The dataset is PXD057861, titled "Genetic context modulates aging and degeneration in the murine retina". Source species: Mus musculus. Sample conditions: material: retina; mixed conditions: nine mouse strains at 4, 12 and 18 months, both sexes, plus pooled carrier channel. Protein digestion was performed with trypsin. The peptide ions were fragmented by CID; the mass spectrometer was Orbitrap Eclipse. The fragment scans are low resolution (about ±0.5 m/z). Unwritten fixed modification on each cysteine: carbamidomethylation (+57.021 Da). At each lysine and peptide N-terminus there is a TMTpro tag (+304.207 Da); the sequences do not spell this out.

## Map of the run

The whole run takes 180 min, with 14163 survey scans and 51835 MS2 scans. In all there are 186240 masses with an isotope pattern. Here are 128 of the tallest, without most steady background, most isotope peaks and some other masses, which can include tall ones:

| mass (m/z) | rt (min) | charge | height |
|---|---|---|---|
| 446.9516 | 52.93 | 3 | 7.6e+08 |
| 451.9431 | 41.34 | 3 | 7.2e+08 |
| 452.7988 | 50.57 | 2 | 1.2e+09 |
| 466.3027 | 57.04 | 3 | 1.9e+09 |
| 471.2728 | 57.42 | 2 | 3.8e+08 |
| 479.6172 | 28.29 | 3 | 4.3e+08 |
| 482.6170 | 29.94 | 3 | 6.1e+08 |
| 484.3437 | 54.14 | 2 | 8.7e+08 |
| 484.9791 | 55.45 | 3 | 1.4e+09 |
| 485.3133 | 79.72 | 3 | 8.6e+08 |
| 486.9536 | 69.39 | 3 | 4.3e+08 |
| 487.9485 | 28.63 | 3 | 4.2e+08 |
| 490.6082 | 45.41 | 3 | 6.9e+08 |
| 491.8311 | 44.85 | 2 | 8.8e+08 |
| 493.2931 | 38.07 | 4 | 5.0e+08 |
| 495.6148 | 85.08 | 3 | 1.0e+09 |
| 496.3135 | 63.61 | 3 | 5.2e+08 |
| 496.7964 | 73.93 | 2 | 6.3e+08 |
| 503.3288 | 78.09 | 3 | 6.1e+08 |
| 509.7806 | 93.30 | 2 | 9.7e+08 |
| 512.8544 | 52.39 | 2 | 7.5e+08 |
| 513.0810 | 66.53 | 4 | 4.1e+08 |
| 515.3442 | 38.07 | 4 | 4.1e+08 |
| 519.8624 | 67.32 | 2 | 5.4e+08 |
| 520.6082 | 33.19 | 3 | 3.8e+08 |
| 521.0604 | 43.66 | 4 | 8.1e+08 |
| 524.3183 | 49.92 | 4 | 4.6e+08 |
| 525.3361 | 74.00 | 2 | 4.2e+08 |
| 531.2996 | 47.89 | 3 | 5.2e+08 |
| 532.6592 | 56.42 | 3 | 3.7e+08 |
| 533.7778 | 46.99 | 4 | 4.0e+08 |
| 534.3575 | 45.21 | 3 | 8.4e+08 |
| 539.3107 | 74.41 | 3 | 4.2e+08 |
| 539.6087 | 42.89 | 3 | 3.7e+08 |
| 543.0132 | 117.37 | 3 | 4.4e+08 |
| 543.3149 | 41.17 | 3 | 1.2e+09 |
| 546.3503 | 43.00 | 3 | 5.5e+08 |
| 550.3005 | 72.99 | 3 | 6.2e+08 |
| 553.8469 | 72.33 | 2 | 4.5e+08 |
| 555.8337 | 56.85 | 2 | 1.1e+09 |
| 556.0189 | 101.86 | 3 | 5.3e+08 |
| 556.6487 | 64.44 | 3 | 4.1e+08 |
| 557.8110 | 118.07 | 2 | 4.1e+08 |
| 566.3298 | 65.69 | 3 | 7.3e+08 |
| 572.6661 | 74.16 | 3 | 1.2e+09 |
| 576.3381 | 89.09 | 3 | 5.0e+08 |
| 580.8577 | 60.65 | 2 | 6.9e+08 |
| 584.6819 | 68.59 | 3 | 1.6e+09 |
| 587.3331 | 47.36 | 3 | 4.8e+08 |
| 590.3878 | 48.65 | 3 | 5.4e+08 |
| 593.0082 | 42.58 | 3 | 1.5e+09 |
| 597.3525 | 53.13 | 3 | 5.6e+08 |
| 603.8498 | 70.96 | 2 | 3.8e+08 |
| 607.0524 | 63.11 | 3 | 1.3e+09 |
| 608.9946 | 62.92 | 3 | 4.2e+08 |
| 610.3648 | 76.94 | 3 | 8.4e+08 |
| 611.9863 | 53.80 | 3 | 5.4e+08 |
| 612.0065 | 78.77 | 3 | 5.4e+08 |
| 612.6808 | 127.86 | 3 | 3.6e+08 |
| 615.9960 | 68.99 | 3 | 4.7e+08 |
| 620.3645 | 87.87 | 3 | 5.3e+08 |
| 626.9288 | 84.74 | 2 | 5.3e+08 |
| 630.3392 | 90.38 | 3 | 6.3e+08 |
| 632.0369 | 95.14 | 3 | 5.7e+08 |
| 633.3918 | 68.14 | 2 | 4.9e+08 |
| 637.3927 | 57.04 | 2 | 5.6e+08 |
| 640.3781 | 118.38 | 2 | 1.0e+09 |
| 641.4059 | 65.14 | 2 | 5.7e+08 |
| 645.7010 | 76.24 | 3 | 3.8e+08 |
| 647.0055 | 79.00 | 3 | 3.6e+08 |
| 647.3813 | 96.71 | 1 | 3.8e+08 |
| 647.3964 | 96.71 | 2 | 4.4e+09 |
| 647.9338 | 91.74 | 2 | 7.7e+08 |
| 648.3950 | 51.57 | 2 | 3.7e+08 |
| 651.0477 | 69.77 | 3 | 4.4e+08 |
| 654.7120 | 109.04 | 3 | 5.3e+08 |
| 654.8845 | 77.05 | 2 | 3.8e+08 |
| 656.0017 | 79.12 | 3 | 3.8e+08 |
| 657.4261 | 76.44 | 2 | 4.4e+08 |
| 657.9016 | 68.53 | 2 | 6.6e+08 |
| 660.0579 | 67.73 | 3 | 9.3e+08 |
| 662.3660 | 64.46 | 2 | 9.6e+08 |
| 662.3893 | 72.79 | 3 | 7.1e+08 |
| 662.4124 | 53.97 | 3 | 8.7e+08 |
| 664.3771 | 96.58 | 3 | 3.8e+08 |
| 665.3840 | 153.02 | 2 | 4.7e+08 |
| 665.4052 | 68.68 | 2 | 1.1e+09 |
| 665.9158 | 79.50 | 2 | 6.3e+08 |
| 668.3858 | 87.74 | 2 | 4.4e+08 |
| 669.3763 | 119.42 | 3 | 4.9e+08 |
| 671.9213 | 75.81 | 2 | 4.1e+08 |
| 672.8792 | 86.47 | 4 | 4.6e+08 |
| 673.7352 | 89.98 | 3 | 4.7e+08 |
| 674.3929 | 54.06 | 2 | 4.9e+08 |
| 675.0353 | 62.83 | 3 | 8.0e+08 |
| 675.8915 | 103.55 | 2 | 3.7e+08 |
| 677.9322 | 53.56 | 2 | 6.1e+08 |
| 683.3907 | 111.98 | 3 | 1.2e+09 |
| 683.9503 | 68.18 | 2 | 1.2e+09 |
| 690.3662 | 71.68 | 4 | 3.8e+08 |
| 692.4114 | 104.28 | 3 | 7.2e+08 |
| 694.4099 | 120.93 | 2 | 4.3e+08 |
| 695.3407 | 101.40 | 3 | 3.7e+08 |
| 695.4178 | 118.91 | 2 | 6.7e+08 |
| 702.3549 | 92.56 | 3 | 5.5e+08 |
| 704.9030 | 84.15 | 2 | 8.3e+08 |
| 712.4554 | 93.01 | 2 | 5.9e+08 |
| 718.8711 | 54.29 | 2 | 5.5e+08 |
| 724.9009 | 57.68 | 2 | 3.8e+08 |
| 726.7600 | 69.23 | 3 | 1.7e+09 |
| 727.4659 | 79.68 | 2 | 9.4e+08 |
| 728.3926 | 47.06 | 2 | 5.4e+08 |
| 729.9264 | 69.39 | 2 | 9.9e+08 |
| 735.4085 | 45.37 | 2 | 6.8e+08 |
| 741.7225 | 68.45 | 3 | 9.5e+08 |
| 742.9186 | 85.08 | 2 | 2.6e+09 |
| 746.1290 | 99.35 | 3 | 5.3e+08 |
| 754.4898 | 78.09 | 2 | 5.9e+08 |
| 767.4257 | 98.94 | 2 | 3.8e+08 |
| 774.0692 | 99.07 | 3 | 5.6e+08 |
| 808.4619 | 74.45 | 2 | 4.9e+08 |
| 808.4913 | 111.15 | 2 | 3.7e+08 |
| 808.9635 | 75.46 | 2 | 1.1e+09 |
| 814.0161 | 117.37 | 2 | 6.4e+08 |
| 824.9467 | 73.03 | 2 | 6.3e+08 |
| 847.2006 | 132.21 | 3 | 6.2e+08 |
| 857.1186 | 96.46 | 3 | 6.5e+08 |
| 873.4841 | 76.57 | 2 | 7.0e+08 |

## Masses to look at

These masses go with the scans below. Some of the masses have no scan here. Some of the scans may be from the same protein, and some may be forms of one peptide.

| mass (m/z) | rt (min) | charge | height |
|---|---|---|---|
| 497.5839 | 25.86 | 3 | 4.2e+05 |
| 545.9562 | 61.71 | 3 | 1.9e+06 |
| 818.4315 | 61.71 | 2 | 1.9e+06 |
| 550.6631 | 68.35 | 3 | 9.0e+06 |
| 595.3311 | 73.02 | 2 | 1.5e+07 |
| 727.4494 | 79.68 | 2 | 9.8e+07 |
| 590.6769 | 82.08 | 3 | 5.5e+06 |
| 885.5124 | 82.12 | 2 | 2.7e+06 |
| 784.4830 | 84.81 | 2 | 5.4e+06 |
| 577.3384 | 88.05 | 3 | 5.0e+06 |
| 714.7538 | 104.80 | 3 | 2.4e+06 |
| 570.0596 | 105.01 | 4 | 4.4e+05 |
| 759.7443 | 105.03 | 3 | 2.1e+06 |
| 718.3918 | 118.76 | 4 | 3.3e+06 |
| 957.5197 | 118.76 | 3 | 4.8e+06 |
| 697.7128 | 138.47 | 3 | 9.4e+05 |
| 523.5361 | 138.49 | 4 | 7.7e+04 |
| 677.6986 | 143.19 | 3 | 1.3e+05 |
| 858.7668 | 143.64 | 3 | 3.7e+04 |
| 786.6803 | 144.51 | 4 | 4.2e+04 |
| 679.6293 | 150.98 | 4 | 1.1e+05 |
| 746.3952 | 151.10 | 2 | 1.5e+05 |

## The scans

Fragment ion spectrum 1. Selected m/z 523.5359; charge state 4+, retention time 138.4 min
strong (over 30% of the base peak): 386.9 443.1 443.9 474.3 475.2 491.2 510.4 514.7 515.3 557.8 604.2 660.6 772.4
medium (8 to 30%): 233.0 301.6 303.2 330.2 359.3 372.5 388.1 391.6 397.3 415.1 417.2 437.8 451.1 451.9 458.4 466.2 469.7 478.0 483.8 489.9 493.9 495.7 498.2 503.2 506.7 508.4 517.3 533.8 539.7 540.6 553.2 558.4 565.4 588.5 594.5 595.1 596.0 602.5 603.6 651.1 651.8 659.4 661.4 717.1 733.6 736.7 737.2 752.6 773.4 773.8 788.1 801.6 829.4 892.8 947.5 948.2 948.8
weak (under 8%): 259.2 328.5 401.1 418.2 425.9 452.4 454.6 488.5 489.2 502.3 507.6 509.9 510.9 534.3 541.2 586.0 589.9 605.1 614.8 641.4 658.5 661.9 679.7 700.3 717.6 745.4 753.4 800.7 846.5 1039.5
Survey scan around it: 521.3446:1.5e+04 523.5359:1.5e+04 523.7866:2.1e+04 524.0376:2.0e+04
Best candidate: VIAALLQTMEDQGNQR - 99%
Protein: Importin-5 (Ipo5, Q8BKC5)
Annotation:
ion	m/z
y4	474.3
b5++	386.9
y11++	660.6
y10++	604.2
b5	772.4
b8++	557.8
y4 iso1	475.2
y9++	539.7
y12++ or y6	717.1
b3	588.5
b4	659.4
y14++	788.1
y6++	359.3
b2	517.3
y2	303.2
b5 iso1	773.4
y13++	752.6
y3	417.2
b11++	745.4
y7	846.5
b4-H2O	641.4

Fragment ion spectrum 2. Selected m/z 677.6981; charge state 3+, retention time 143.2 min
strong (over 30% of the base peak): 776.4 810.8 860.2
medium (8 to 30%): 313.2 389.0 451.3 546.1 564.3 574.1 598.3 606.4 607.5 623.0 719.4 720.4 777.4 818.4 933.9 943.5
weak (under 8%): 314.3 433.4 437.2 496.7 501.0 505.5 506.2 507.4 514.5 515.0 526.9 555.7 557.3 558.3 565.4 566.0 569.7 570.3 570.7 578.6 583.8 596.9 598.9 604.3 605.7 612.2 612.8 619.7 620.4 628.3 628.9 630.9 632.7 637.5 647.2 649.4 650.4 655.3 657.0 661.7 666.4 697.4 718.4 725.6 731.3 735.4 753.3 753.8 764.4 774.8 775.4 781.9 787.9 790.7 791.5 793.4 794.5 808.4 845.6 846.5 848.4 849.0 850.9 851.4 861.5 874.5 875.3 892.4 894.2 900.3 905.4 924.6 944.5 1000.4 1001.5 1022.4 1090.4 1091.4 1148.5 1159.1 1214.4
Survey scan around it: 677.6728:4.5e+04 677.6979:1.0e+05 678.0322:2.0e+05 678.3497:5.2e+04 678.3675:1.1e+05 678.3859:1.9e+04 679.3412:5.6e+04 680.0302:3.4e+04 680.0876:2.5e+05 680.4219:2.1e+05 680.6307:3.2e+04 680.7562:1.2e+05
Best candidate: STILGPPGSVYEGGVFF - 90%
Protein: Ubiquitin-conjugating enzyme E2 E1 (Ube2e1, P52482) (or a close relative)
Annotation:
ion	m/z
b15++	860.2
b14++	810.8
b5	776.4
y2	313.2
b16++	933.9
b4	719.4
y4-H2O	451.3
b5++	389.0
b5 iso1	777.4
b3	606.4
b10-H2O++	598.3
b4 iso1	720.4
y7	818.4
y6	655.3

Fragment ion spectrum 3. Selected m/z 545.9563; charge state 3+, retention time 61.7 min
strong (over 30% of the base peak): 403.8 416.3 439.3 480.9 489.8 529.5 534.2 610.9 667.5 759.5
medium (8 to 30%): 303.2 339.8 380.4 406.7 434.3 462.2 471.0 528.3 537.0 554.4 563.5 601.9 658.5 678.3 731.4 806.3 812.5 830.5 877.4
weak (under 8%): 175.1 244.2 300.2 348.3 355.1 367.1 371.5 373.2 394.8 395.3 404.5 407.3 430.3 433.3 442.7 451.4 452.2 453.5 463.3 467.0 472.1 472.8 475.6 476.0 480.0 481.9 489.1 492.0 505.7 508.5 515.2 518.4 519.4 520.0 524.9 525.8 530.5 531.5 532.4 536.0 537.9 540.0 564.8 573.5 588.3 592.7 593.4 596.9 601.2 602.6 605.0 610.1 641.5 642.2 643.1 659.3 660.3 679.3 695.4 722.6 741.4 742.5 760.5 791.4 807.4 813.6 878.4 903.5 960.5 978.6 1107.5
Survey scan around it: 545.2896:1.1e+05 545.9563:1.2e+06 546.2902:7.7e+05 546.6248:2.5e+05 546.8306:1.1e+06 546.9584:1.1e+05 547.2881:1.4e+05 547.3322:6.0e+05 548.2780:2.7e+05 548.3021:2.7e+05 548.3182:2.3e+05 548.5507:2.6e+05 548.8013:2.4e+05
Best candidate: EEDQATEILQR - 99%
Protein: Solute carrier family 2, facilitated glucose transporter member 3 (Slc2a3, P32037)
Annotation:
ion	m/z
b8++	610.9
b9++	667.5
b5++	439.3
y3	416.3
b6++	489.8
y6	759.5
y4	529.5
b6-H2O++	480.9
b4++	403.8
y5	658.5
y2	303.2
b3	678.3
b4	806.3
y6++	380.4
b5	877.4
y8-H2O++	471.0
y7-H2O	812.5
y9-H2O++	528.3
y7	830.5
y10++ or b8-H2O++	601.9
b7++	554.4
b1	434.3
y7-H2O++	406.7
b10++	731.4
b3++	339.8
y1	175.1
y4 iso1	530.5
y6 iso1	760.5
b7	1107.5
y5 iso1	659.3
y7-H2O iso1	813.6
b4 iso1	807.4
b6-H2O	960.5
b6	978.6
b3 iso1	679.3
b5 iso1	878.4

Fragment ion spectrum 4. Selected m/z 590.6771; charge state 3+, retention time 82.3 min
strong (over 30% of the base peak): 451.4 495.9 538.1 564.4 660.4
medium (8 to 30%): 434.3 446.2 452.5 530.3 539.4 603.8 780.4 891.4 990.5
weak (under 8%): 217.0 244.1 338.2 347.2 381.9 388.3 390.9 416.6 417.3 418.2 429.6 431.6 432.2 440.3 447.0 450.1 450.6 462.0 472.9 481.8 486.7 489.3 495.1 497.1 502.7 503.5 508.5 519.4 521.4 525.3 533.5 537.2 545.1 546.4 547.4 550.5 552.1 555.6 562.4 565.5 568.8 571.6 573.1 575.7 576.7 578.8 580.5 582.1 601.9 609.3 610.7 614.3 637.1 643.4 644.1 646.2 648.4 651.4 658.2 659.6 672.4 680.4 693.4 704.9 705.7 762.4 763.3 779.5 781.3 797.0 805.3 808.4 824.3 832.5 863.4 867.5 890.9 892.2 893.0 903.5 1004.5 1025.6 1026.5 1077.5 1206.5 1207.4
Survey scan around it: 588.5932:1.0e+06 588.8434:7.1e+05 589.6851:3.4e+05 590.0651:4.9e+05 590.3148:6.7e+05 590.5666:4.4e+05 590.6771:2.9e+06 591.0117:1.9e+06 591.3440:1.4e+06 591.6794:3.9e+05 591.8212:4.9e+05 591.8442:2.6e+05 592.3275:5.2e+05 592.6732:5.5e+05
Best candidate: TLEDQVSELK - 99%
Protein: Myosin-1 (Myh1, Q5SX40) (or a close relative)
Annotation:
ion	m/z
y1	451.4
b9++	660.4
y2	564.4
b6++	495.9
b8++	603.8
b5++	446.2
b5	891.4
y4	780.4
b7-H2O++	530.3
b7++	539.4
b6	990.5
y1-NH3	434.3
y1 iso1	452.5
b3	648.4
y3	693.4
y4++	390.9
y2-H2O	546.4
b9-H2O++	651.4
y2 iso1	565.5
b4	763.3
b2	519.4
y4-H2O	762.4
b8	1206.5
b5 iso1	892.2
b8 iso1	1207.4
y4 iso1	781.3
y2-H2O iso1	547.4

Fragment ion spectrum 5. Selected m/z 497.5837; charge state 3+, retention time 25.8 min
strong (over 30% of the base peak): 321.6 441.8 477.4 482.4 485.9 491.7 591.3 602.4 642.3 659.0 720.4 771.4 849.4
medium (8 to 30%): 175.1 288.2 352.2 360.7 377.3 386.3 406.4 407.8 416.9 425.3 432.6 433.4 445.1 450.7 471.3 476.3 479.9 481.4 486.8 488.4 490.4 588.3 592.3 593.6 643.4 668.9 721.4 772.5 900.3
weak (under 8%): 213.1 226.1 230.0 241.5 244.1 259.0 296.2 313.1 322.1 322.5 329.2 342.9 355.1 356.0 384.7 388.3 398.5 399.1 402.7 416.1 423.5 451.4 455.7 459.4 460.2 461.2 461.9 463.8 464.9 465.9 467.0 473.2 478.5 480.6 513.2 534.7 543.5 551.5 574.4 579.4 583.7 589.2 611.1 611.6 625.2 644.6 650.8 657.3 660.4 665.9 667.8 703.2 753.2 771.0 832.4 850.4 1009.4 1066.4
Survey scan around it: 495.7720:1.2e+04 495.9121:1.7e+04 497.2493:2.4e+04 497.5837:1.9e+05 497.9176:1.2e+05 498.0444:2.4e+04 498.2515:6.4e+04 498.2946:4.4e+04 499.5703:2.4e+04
Best candidate: TANEECGHLR - 99%
Protein: FYVE and coiled-coil domain-containing protein 1 (Fyco1, Q8VDC1)
Annotation:
ion	m/z
y5	642.3
y4	482.4
b3	591.3
b2	477.4
b4	720.4
y6	771.4
b8++	602.4
b9++	659.0
precursor-H2O+++	491.7
b5	849.4
y5++	321.6
y3	425.3
y6-H2O++	377.3
b3 iso1	592.3
y5 iso1	643.4
b1	406.4
b4++	360.7
y2	288.2
b4 iso1	721.4
y6 iso1	772.5
y6++	386.3
y1	175.1
y7++	450.7
y7	900.3
b5 iso1	850.4
b2 iso1	478.5
b6	1009.4
y9++	543.5
b3-NH3	574.4
b7	1066.4

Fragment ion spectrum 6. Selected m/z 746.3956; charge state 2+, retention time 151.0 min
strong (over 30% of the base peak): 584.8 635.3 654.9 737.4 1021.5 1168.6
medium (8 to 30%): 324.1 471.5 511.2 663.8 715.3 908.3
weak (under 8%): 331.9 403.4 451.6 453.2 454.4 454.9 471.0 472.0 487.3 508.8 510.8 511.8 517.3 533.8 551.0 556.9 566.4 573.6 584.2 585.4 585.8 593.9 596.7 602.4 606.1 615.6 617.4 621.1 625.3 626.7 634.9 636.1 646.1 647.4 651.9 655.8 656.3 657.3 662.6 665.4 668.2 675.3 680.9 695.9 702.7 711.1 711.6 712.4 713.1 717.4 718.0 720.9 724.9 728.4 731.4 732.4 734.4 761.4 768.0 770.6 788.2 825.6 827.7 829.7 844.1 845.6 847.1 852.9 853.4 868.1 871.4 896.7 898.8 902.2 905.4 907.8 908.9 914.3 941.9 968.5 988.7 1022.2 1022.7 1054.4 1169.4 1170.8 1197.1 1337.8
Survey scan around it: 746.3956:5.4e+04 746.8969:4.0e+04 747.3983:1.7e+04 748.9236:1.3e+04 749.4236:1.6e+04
Best candidate: GGDINFLFTGF - 99%
Protein: BOS complex subunit NOMO1 (Nomo1, Q6GQT9)
Annotation:
ion	m/z
b7	1021.5
b8	1168.6
precursor-H2O++	737.4
y3	324.1
b6	908.3
y4	471.5
y4-H2O	453.2
b5	761.4
b8 iso1	1169.4
y6	731.4
b4	647.4

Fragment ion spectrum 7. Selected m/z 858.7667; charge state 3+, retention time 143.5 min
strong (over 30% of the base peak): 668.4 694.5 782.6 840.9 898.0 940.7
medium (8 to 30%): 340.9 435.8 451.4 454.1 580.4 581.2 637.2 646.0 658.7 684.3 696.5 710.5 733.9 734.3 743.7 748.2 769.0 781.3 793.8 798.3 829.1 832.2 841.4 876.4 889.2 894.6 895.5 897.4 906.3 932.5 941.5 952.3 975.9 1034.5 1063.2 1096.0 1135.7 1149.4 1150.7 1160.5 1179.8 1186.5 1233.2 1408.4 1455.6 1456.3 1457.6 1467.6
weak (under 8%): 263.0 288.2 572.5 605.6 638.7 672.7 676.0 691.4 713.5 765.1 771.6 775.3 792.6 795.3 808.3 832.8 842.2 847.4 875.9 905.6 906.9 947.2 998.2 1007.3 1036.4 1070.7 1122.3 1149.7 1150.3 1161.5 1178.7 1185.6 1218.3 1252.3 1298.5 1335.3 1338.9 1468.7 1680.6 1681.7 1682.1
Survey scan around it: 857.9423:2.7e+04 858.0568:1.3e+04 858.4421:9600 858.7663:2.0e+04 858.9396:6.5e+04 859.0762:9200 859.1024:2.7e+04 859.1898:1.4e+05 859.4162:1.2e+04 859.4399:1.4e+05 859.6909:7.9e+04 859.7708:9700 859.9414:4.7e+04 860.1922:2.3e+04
Best candidate: GGWDSVQDWMDVLSGGEK - 99%
Protein: ATP-binding cassette sub-family D member 3 (Abcd3, P55096)
Annotation:
ion	m/z
y4	694.5
b14++	940.7
b11-H2O++	782.6
b9++	668.4
b12++	840.9
y2	580.4
y5	781.3
y6	894.6
y3	637.2
b6	906.3
b10++	734.3
b12-H2O++	832.2
b8	1149.4
b13++	897.4
y1	451.4
y2 iso1	581.2
b7	1034.5
y10++	713.5
b12 iso1	1681.7
b12	1680.6
b16++	998.2

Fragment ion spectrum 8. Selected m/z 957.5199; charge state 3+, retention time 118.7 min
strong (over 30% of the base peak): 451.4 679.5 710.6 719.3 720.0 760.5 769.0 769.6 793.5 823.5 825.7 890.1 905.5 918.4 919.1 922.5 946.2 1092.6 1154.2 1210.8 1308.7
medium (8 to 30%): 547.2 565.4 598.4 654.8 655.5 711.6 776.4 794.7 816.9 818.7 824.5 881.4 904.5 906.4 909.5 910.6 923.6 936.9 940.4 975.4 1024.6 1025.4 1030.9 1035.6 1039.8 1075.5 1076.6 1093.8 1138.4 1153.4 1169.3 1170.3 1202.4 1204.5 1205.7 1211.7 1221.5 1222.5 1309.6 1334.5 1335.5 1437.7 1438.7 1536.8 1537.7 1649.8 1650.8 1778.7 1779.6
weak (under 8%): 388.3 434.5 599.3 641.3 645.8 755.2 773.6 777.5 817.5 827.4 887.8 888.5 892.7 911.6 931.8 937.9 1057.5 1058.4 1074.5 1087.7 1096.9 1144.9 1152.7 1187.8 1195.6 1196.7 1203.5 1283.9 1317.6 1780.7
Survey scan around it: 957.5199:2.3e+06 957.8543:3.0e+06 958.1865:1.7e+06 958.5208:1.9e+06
Best candidate: ELYLSNNGIEVIEGLENNNK - 99%
Protein: Protein phosphatase 1 regulatory subunit 7 (Ppp1r7, Q3UM45)
Annotation:
ion	m/z
b12++	825.7
b11++	769.0
y5	922.5
y4	793.5
y7	1092.6
b19++	1210.8
b4	823.5
b13++	890.1
b10++	719.3
b9	1308.7
y3	679.5
y1	451.4
b14++	918.4
y8	1221.5
y7 iso1	1093.8
y2	565.4
y4 iso1	794.7
y7-NH3	1075.5
b15++	975.4
b11 iso1	1537.7
b11	1536.8
b5	910.6
b10	1437.7
b9 iso1	1309.6
y8 iso1	1222.5
y4-NH3	776.4
b16++	1039.8
y5 iso1	923.6
y7-NH3 iso1	1076.6
b10 iso1	1438.7
b12	1649.8
y6	1035.6
b6 or y16++	1024.6
b14-H2O++	909.5
y5-H2O	904.5
b4 iso1	824.5
b17++	1096.9
b8	1195.6
y4-NH3 iso1	777.5
y9-NH3	1317.6
b5 iso1	911.6
y7-H2O	1074.5
b17-H2O++	1087.7

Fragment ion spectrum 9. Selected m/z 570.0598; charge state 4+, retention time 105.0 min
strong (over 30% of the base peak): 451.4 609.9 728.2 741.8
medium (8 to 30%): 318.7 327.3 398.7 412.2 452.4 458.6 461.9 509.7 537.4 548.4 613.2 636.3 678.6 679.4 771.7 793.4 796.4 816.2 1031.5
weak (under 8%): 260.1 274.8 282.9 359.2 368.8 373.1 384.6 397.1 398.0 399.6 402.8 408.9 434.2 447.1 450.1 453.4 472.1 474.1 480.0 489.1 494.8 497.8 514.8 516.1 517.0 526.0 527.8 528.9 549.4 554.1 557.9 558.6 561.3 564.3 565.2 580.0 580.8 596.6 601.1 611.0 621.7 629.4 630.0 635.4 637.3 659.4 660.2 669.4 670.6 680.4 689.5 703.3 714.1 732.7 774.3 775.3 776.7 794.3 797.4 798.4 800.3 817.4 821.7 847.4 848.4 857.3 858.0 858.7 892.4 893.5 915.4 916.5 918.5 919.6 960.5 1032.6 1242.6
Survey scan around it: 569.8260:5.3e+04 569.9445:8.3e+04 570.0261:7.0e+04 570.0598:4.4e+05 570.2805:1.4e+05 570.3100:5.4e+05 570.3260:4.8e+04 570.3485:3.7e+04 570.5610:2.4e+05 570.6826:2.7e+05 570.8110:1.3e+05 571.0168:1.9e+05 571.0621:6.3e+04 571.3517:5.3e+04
Best candidate: EMACPYSVLVSGDIK - 99%
Protein: Protein FAM98B (Fam98b, Q80VD1)
Annotation:
ion	m/z
y1	451.4
y11++	741.8
b10++	728.2
b4++	398.7
b4	796.4
b3	636.3
b9++	678.6
y1 iso1	452.4
b11++	771.7
b3++	318.7
y6++	461.9
y5++	412.2
a2	537.4
b3 iso1	637.3
b4 iso1	797.4
b1	434.2
y2	564.3
b8	1242.6
b5	893.5

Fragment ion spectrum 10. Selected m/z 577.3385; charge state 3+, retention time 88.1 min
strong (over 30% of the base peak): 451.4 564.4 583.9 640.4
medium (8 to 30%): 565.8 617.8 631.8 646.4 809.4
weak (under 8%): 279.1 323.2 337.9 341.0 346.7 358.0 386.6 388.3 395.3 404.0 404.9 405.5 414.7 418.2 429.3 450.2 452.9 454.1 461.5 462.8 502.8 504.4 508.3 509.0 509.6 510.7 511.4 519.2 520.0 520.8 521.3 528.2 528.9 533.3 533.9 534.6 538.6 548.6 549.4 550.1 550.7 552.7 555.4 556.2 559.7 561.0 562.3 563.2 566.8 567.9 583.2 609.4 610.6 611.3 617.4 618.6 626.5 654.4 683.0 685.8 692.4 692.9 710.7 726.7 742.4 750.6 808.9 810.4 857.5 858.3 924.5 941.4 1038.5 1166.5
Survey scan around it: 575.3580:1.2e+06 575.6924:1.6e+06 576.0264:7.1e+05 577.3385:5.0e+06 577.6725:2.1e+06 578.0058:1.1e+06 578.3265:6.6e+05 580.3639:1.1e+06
Best candidate: LDLYDNQIK - 99%
Protein: Protein phosphatase 1 regulatory subunit 7 (Ppp1r7, Q3UM45)
Annotation:
ion	m/z
y1	451.4
b8++	640.4
y2	564.4
b7++	583.9
b8-H2O++ or b8-NH3++	631.8
b4	809.4
b3	646.4
b6++	520.0
b5	924.5
b7	1166.5
b2	533.3
b6	1038.5
y5++	461.5
b5++	462.8
b4 iso1	810.4

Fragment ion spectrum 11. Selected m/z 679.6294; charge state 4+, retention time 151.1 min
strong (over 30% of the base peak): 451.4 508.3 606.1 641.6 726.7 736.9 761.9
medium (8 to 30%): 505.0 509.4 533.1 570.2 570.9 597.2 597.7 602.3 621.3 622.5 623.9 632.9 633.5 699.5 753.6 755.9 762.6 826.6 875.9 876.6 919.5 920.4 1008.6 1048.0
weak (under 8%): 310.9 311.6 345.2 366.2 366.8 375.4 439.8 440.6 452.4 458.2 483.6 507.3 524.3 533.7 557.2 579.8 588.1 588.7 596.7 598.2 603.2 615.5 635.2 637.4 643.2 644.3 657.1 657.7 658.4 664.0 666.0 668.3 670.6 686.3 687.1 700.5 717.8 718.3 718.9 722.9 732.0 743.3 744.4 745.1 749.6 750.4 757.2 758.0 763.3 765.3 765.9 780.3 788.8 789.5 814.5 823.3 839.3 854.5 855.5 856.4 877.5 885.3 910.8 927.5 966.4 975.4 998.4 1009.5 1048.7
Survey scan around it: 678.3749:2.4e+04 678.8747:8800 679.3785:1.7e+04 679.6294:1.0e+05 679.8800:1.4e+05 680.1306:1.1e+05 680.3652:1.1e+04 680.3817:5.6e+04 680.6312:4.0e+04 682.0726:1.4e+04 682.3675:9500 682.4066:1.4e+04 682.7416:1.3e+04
Best candidate: ALIYGGEMAAAVAEVSEQLGK - 99%
Protein: Long-chain fatty acid transport protein 1 (Slc27a1, Q60714)
Annotation:
ion	m/z
y2	508.3
b10++	641.6
b12++	726.7
b9++	606.1
b13++	761.9
y1	451.4
b15++	875.9
b14++	826.6
y3	621.3
y12++	753.6
y2 iso1	509.4
b7++	505.0
b7	1008.6
y7++	533.1
b18++	1048.0
y14++	854.5
b7 iso1	1009.5
y1 iso1	452.4

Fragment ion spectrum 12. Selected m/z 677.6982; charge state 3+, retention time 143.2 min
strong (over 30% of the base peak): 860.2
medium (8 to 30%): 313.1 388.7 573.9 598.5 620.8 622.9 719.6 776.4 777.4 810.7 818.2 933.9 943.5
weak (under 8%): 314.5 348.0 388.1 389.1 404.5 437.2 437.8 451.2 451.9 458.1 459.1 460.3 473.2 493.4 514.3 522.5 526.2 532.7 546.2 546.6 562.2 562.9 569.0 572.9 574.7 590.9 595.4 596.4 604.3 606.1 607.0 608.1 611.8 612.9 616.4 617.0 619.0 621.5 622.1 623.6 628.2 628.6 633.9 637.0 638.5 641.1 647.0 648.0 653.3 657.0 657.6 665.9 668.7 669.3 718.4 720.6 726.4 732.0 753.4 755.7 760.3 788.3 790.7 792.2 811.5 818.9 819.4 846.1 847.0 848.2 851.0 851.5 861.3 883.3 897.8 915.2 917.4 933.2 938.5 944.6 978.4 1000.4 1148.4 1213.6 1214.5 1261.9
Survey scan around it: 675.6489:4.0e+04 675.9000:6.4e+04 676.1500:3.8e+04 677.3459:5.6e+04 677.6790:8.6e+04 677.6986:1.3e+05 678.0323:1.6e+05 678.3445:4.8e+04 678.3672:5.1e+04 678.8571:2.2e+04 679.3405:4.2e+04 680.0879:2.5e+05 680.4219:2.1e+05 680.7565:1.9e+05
The same precursor as scan 2 and at about the same time. Recurring here: that scan's b4, b5, b5++, b14++, b15++, b16++, y2 and y7.
Best candidate: STILGPPGSVYEGGVFF - 90%
Protein: Ubiquitin-conjugating enzyme E2 E1 (Ube2e1, P52482) (or a close relative)
Annotation:
ion	m/z
b15++	860.2
b5	776.4
b16++	933.9
y2	313.1
b14++	810.7
b10-H2O++	598.5
b5++	388.7
y7	818.2
b4	719.6
b5 iso1	777.4
b2	493.4
b10	1213.6
y5	526.2
b10 iso1	1214.5
y8	917.4

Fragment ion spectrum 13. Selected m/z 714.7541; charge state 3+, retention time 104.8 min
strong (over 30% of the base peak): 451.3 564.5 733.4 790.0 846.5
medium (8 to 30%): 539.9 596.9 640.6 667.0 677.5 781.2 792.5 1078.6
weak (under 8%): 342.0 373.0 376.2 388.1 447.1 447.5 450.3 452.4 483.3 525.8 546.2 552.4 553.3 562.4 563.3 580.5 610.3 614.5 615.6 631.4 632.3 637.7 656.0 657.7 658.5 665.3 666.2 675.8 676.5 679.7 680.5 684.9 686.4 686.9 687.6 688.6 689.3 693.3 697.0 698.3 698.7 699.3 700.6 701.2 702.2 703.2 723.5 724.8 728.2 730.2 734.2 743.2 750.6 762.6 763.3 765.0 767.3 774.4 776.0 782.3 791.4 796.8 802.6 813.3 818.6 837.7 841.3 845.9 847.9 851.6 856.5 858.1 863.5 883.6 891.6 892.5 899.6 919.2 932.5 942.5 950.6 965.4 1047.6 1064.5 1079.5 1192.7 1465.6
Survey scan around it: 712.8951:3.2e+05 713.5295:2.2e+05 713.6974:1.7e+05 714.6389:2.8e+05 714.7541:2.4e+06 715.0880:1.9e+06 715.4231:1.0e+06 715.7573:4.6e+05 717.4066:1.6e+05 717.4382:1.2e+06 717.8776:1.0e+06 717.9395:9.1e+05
Best candidate: AAYLQNLNSADLLK - 99%
Protein: Myosin-1 (Myh1, Q5SX40)
Annotation:
ion	m/z
b12++	790.0
y1	451.3
b13++	846.5
y2	564.5
b11++	733.4
b10-H2O++	667.0
b9++	640.6
b7++	539.9
y4	792.5
b7	1078.6
b12-H2O++	781.2
b8++	596.9
y3	677.5
b5	851.6
b3	610.3
y1 iso1	452.4
y5	863.5
b4	723.5
b9-H2O++	631.4
b6	965.4
b10++	675.8
y6	950.6
b8	1192.7
b7 iso1	1079.5

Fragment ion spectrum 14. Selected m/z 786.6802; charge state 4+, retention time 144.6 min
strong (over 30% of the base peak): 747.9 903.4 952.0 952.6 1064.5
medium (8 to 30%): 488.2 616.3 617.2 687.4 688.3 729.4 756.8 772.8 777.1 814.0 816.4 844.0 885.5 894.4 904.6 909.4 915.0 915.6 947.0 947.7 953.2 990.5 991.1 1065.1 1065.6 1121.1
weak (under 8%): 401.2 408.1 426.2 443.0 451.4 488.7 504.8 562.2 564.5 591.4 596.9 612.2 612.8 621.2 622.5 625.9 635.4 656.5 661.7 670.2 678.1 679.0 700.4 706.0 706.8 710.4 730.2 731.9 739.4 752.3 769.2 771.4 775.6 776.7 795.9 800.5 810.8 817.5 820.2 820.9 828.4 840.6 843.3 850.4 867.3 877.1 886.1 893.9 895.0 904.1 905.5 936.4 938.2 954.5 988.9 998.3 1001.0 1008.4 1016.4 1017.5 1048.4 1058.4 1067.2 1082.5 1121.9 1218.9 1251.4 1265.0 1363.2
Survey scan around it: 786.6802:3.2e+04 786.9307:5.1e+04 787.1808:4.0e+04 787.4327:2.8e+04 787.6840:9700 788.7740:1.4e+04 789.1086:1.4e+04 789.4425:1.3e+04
Best candidate: LTDNIFLEVLHSTDPQLSEAQSILR - 99%
Protein: Deoxynucleoside triphosphate triphosphohydrolase SAMHD1 (Samhd1, Q60710)
Annotation:
ion	m/z
b14++	952.0
b16++	1064.5
y8	903.4
b12++	844.0
y6	687.4
y7	816.4
b13++	894.4
b17++	1121.1
y24+++	909.4
y14++	772.8
y13++	729.4
b6-H2O	990.5
y6 iso1	688.3
y8-H2O or b13-H2O++	885.5
y5	616.3
y17++	947.7
y4	488.2
y12++	679.0
y3	401.2
y7 iso1	817.5
b6	1008.4

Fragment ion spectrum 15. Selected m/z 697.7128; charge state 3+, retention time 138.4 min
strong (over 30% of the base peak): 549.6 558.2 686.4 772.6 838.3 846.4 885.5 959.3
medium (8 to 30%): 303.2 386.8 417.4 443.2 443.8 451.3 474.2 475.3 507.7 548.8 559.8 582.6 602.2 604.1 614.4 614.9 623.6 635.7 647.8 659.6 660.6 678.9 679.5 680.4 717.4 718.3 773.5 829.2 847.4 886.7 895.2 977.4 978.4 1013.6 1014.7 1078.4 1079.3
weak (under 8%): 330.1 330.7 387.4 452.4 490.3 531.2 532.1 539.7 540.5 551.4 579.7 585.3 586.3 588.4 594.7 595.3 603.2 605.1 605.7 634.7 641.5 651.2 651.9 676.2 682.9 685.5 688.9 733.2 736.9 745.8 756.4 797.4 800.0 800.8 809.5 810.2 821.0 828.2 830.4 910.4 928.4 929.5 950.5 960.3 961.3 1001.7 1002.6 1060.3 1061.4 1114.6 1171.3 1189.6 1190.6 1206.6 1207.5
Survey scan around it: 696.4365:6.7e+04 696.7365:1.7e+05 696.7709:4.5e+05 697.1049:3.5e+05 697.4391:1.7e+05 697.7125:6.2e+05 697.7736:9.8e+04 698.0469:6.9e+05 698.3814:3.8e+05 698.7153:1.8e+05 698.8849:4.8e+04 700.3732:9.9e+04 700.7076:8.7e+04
Same neutral mass as scan 1, in a different charge state and at about the same time. The peaks in common include scan 1's b5, b8++, y2, y3, y4, y7, y9++ and y10++.
Best candidate: VIAALLQTMEDQGNQR - 99%
Protein: Importin-5 (Ipo5, Q8BKC5)
Annotation:
ion	m/z
b8++	558.2
b13++	838.3
b5	772.6
b15++	959.3
b6	885.5
y7	846.4
b9-H2O++	614.4
y4	474.2
y6	717.4
y8	977.4
b4	659.6
b7	1013.6
y9	1078.4
b8-H2O++	548.8
b5 iso1	773.5
y3	417.4
y5	602.2
y7 iso1	847.4
b7 iso1	1014.7
y10++	604.1
b9++	623.6
y2	303.2
y8 iso1	978.4
y9 iso1	1079.3
b14++	895.2
y4 iso1	475.3
y6 iso1	718.3
b10-H2O++	678.9
y5 iso1	603.2
b3	588.4
y10	1206.6
y9++	539.7
b4-H2O	641.5
b8	1114.6

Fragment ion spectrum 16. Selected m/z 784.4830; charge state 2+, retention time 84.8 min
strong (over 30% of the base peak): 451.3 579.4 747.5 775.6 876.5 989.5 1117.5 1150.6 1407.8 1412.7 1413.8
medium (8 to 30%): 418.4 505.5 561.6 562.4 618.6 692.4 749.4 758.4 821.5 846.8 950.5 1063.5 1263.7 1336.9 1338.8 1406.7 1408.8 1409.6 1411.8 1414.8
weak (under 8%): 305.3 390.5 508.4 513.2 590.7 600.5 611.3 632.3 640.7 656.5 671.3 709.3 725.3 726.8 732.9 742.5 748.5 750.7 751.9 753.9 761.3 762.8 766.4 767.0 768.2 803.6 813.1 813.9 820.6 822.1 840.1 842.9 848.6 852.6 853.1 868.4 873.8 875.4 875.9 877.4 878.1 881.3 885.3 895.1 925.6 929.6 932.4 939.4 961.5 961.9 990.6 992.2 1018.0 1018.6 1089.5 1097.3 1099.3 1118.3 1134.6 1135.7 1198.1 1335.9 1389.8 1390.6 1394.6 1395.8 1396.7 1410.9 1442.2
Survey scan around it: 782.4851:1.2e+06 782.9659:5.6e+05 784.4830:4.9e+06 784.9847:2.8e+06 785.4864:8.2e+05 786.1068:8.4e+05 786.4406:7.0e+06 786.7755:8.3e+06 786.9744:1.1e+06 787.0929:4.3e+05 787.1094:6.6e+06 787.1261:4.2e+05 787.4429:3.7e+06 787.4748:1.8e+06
Best candidate: LSLEEIQK - 99%
Protein: Stathmin (Stmn1, P54227) (or a close relative)
Annotation:
ion	m/z
y7	1150.6
b6	989.5
b5	876.5
b7	1117.5
b4	747.5
y2	579.4
y1	451.3
precursor-H2O++	775.6
b1	418.4
y4	821.5
y3	692.4
y5	950.5
b3	618.6
y6	1063.5
b2	505.5
y2-NH3	562.4
y2-H2O	561.6
b6 iso1	990.6
b4 iso1	748.5
y4-H2O	803.6
b3-H2O	600.5
b5 iso1	877.4

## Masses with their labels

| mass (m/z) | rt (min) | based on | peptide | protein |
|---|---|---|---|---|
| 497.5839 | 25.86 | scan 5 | TANEECGHLR | Fyco1 |
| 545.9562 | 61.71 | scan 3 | EEDQATEILQR | Slc2a3 |
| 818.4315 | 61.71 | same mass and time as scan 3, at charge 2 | EEDQATEILQR | Slc2a3 |
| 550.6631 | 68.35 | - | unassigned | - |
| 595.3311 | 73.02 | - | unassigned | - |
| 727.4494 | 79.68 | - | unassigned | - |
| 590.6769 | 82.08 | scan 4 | TLEDQVSELK | Myh1 (or a close relative) |
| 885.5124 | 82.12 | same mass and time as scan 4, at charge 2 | TLEDQVSELK | Myh1 (or a close relative) |
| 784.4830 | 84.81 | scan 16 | LSLEEIQK | Stmn1 (or a close relative) |
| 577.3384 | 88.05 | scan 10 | LDLYDNQIK | Ppp1r7 |
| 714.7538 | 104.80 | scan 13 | AAYLQNLNSADLLK | Myh1 |
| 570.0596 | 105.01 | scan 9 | EMACPYSVLVSGDIK | Fam98b |
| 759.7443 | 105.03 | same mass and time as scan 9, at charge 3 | EMACPYSVLVSGDIK | Fam98b |
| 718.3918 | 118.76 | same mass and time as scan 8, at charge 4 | ELYLSNNGIEVIEGLENNNK | Ppp1r7 |
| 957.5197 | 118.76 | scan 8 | ELYLSNNGIEVIEGLENNNK | Ppp1r7 |
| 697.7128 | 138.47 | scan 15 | VIAALLQTMEDQGNQR | Ipo5 |
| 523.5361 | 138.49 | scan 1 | VIAALLQTMEDQGNQR | Ipo5 |
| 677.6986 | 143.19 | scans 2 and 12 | STILGPPGSVYEGGVFF | Ube2e1 (or a close relative) |
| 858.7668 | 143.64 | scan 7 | GGWDSVQDWMDVLSGGEK | Abcd3 |
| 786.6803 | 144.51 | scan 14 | LTDNIFLEVLHSTDPQLSEAQSILR | Samhd1 |
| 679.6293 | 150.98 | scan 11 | ALIYGGEMAAAVAEVSEQLGK | Slc27a1 |
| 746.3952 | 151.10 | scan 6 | GGDINFLFTGF | Nomo1 |

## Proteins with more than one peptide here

- Scans 4 and 13: 2 peptides of Myosin-1 (Myh1, Q5SX40). These scans cover residues 387-400 and 1258-1267 of its 1942 residues. 1 of the peptides could also come from a close relative.
- Scans 8 and 10: 2 peptides of Protein phosphatase 1 regulatory subunit 7 (Ppp1r7, Q3UM45). These scans cover residues 126-134 and 257-276 of its 361 residues.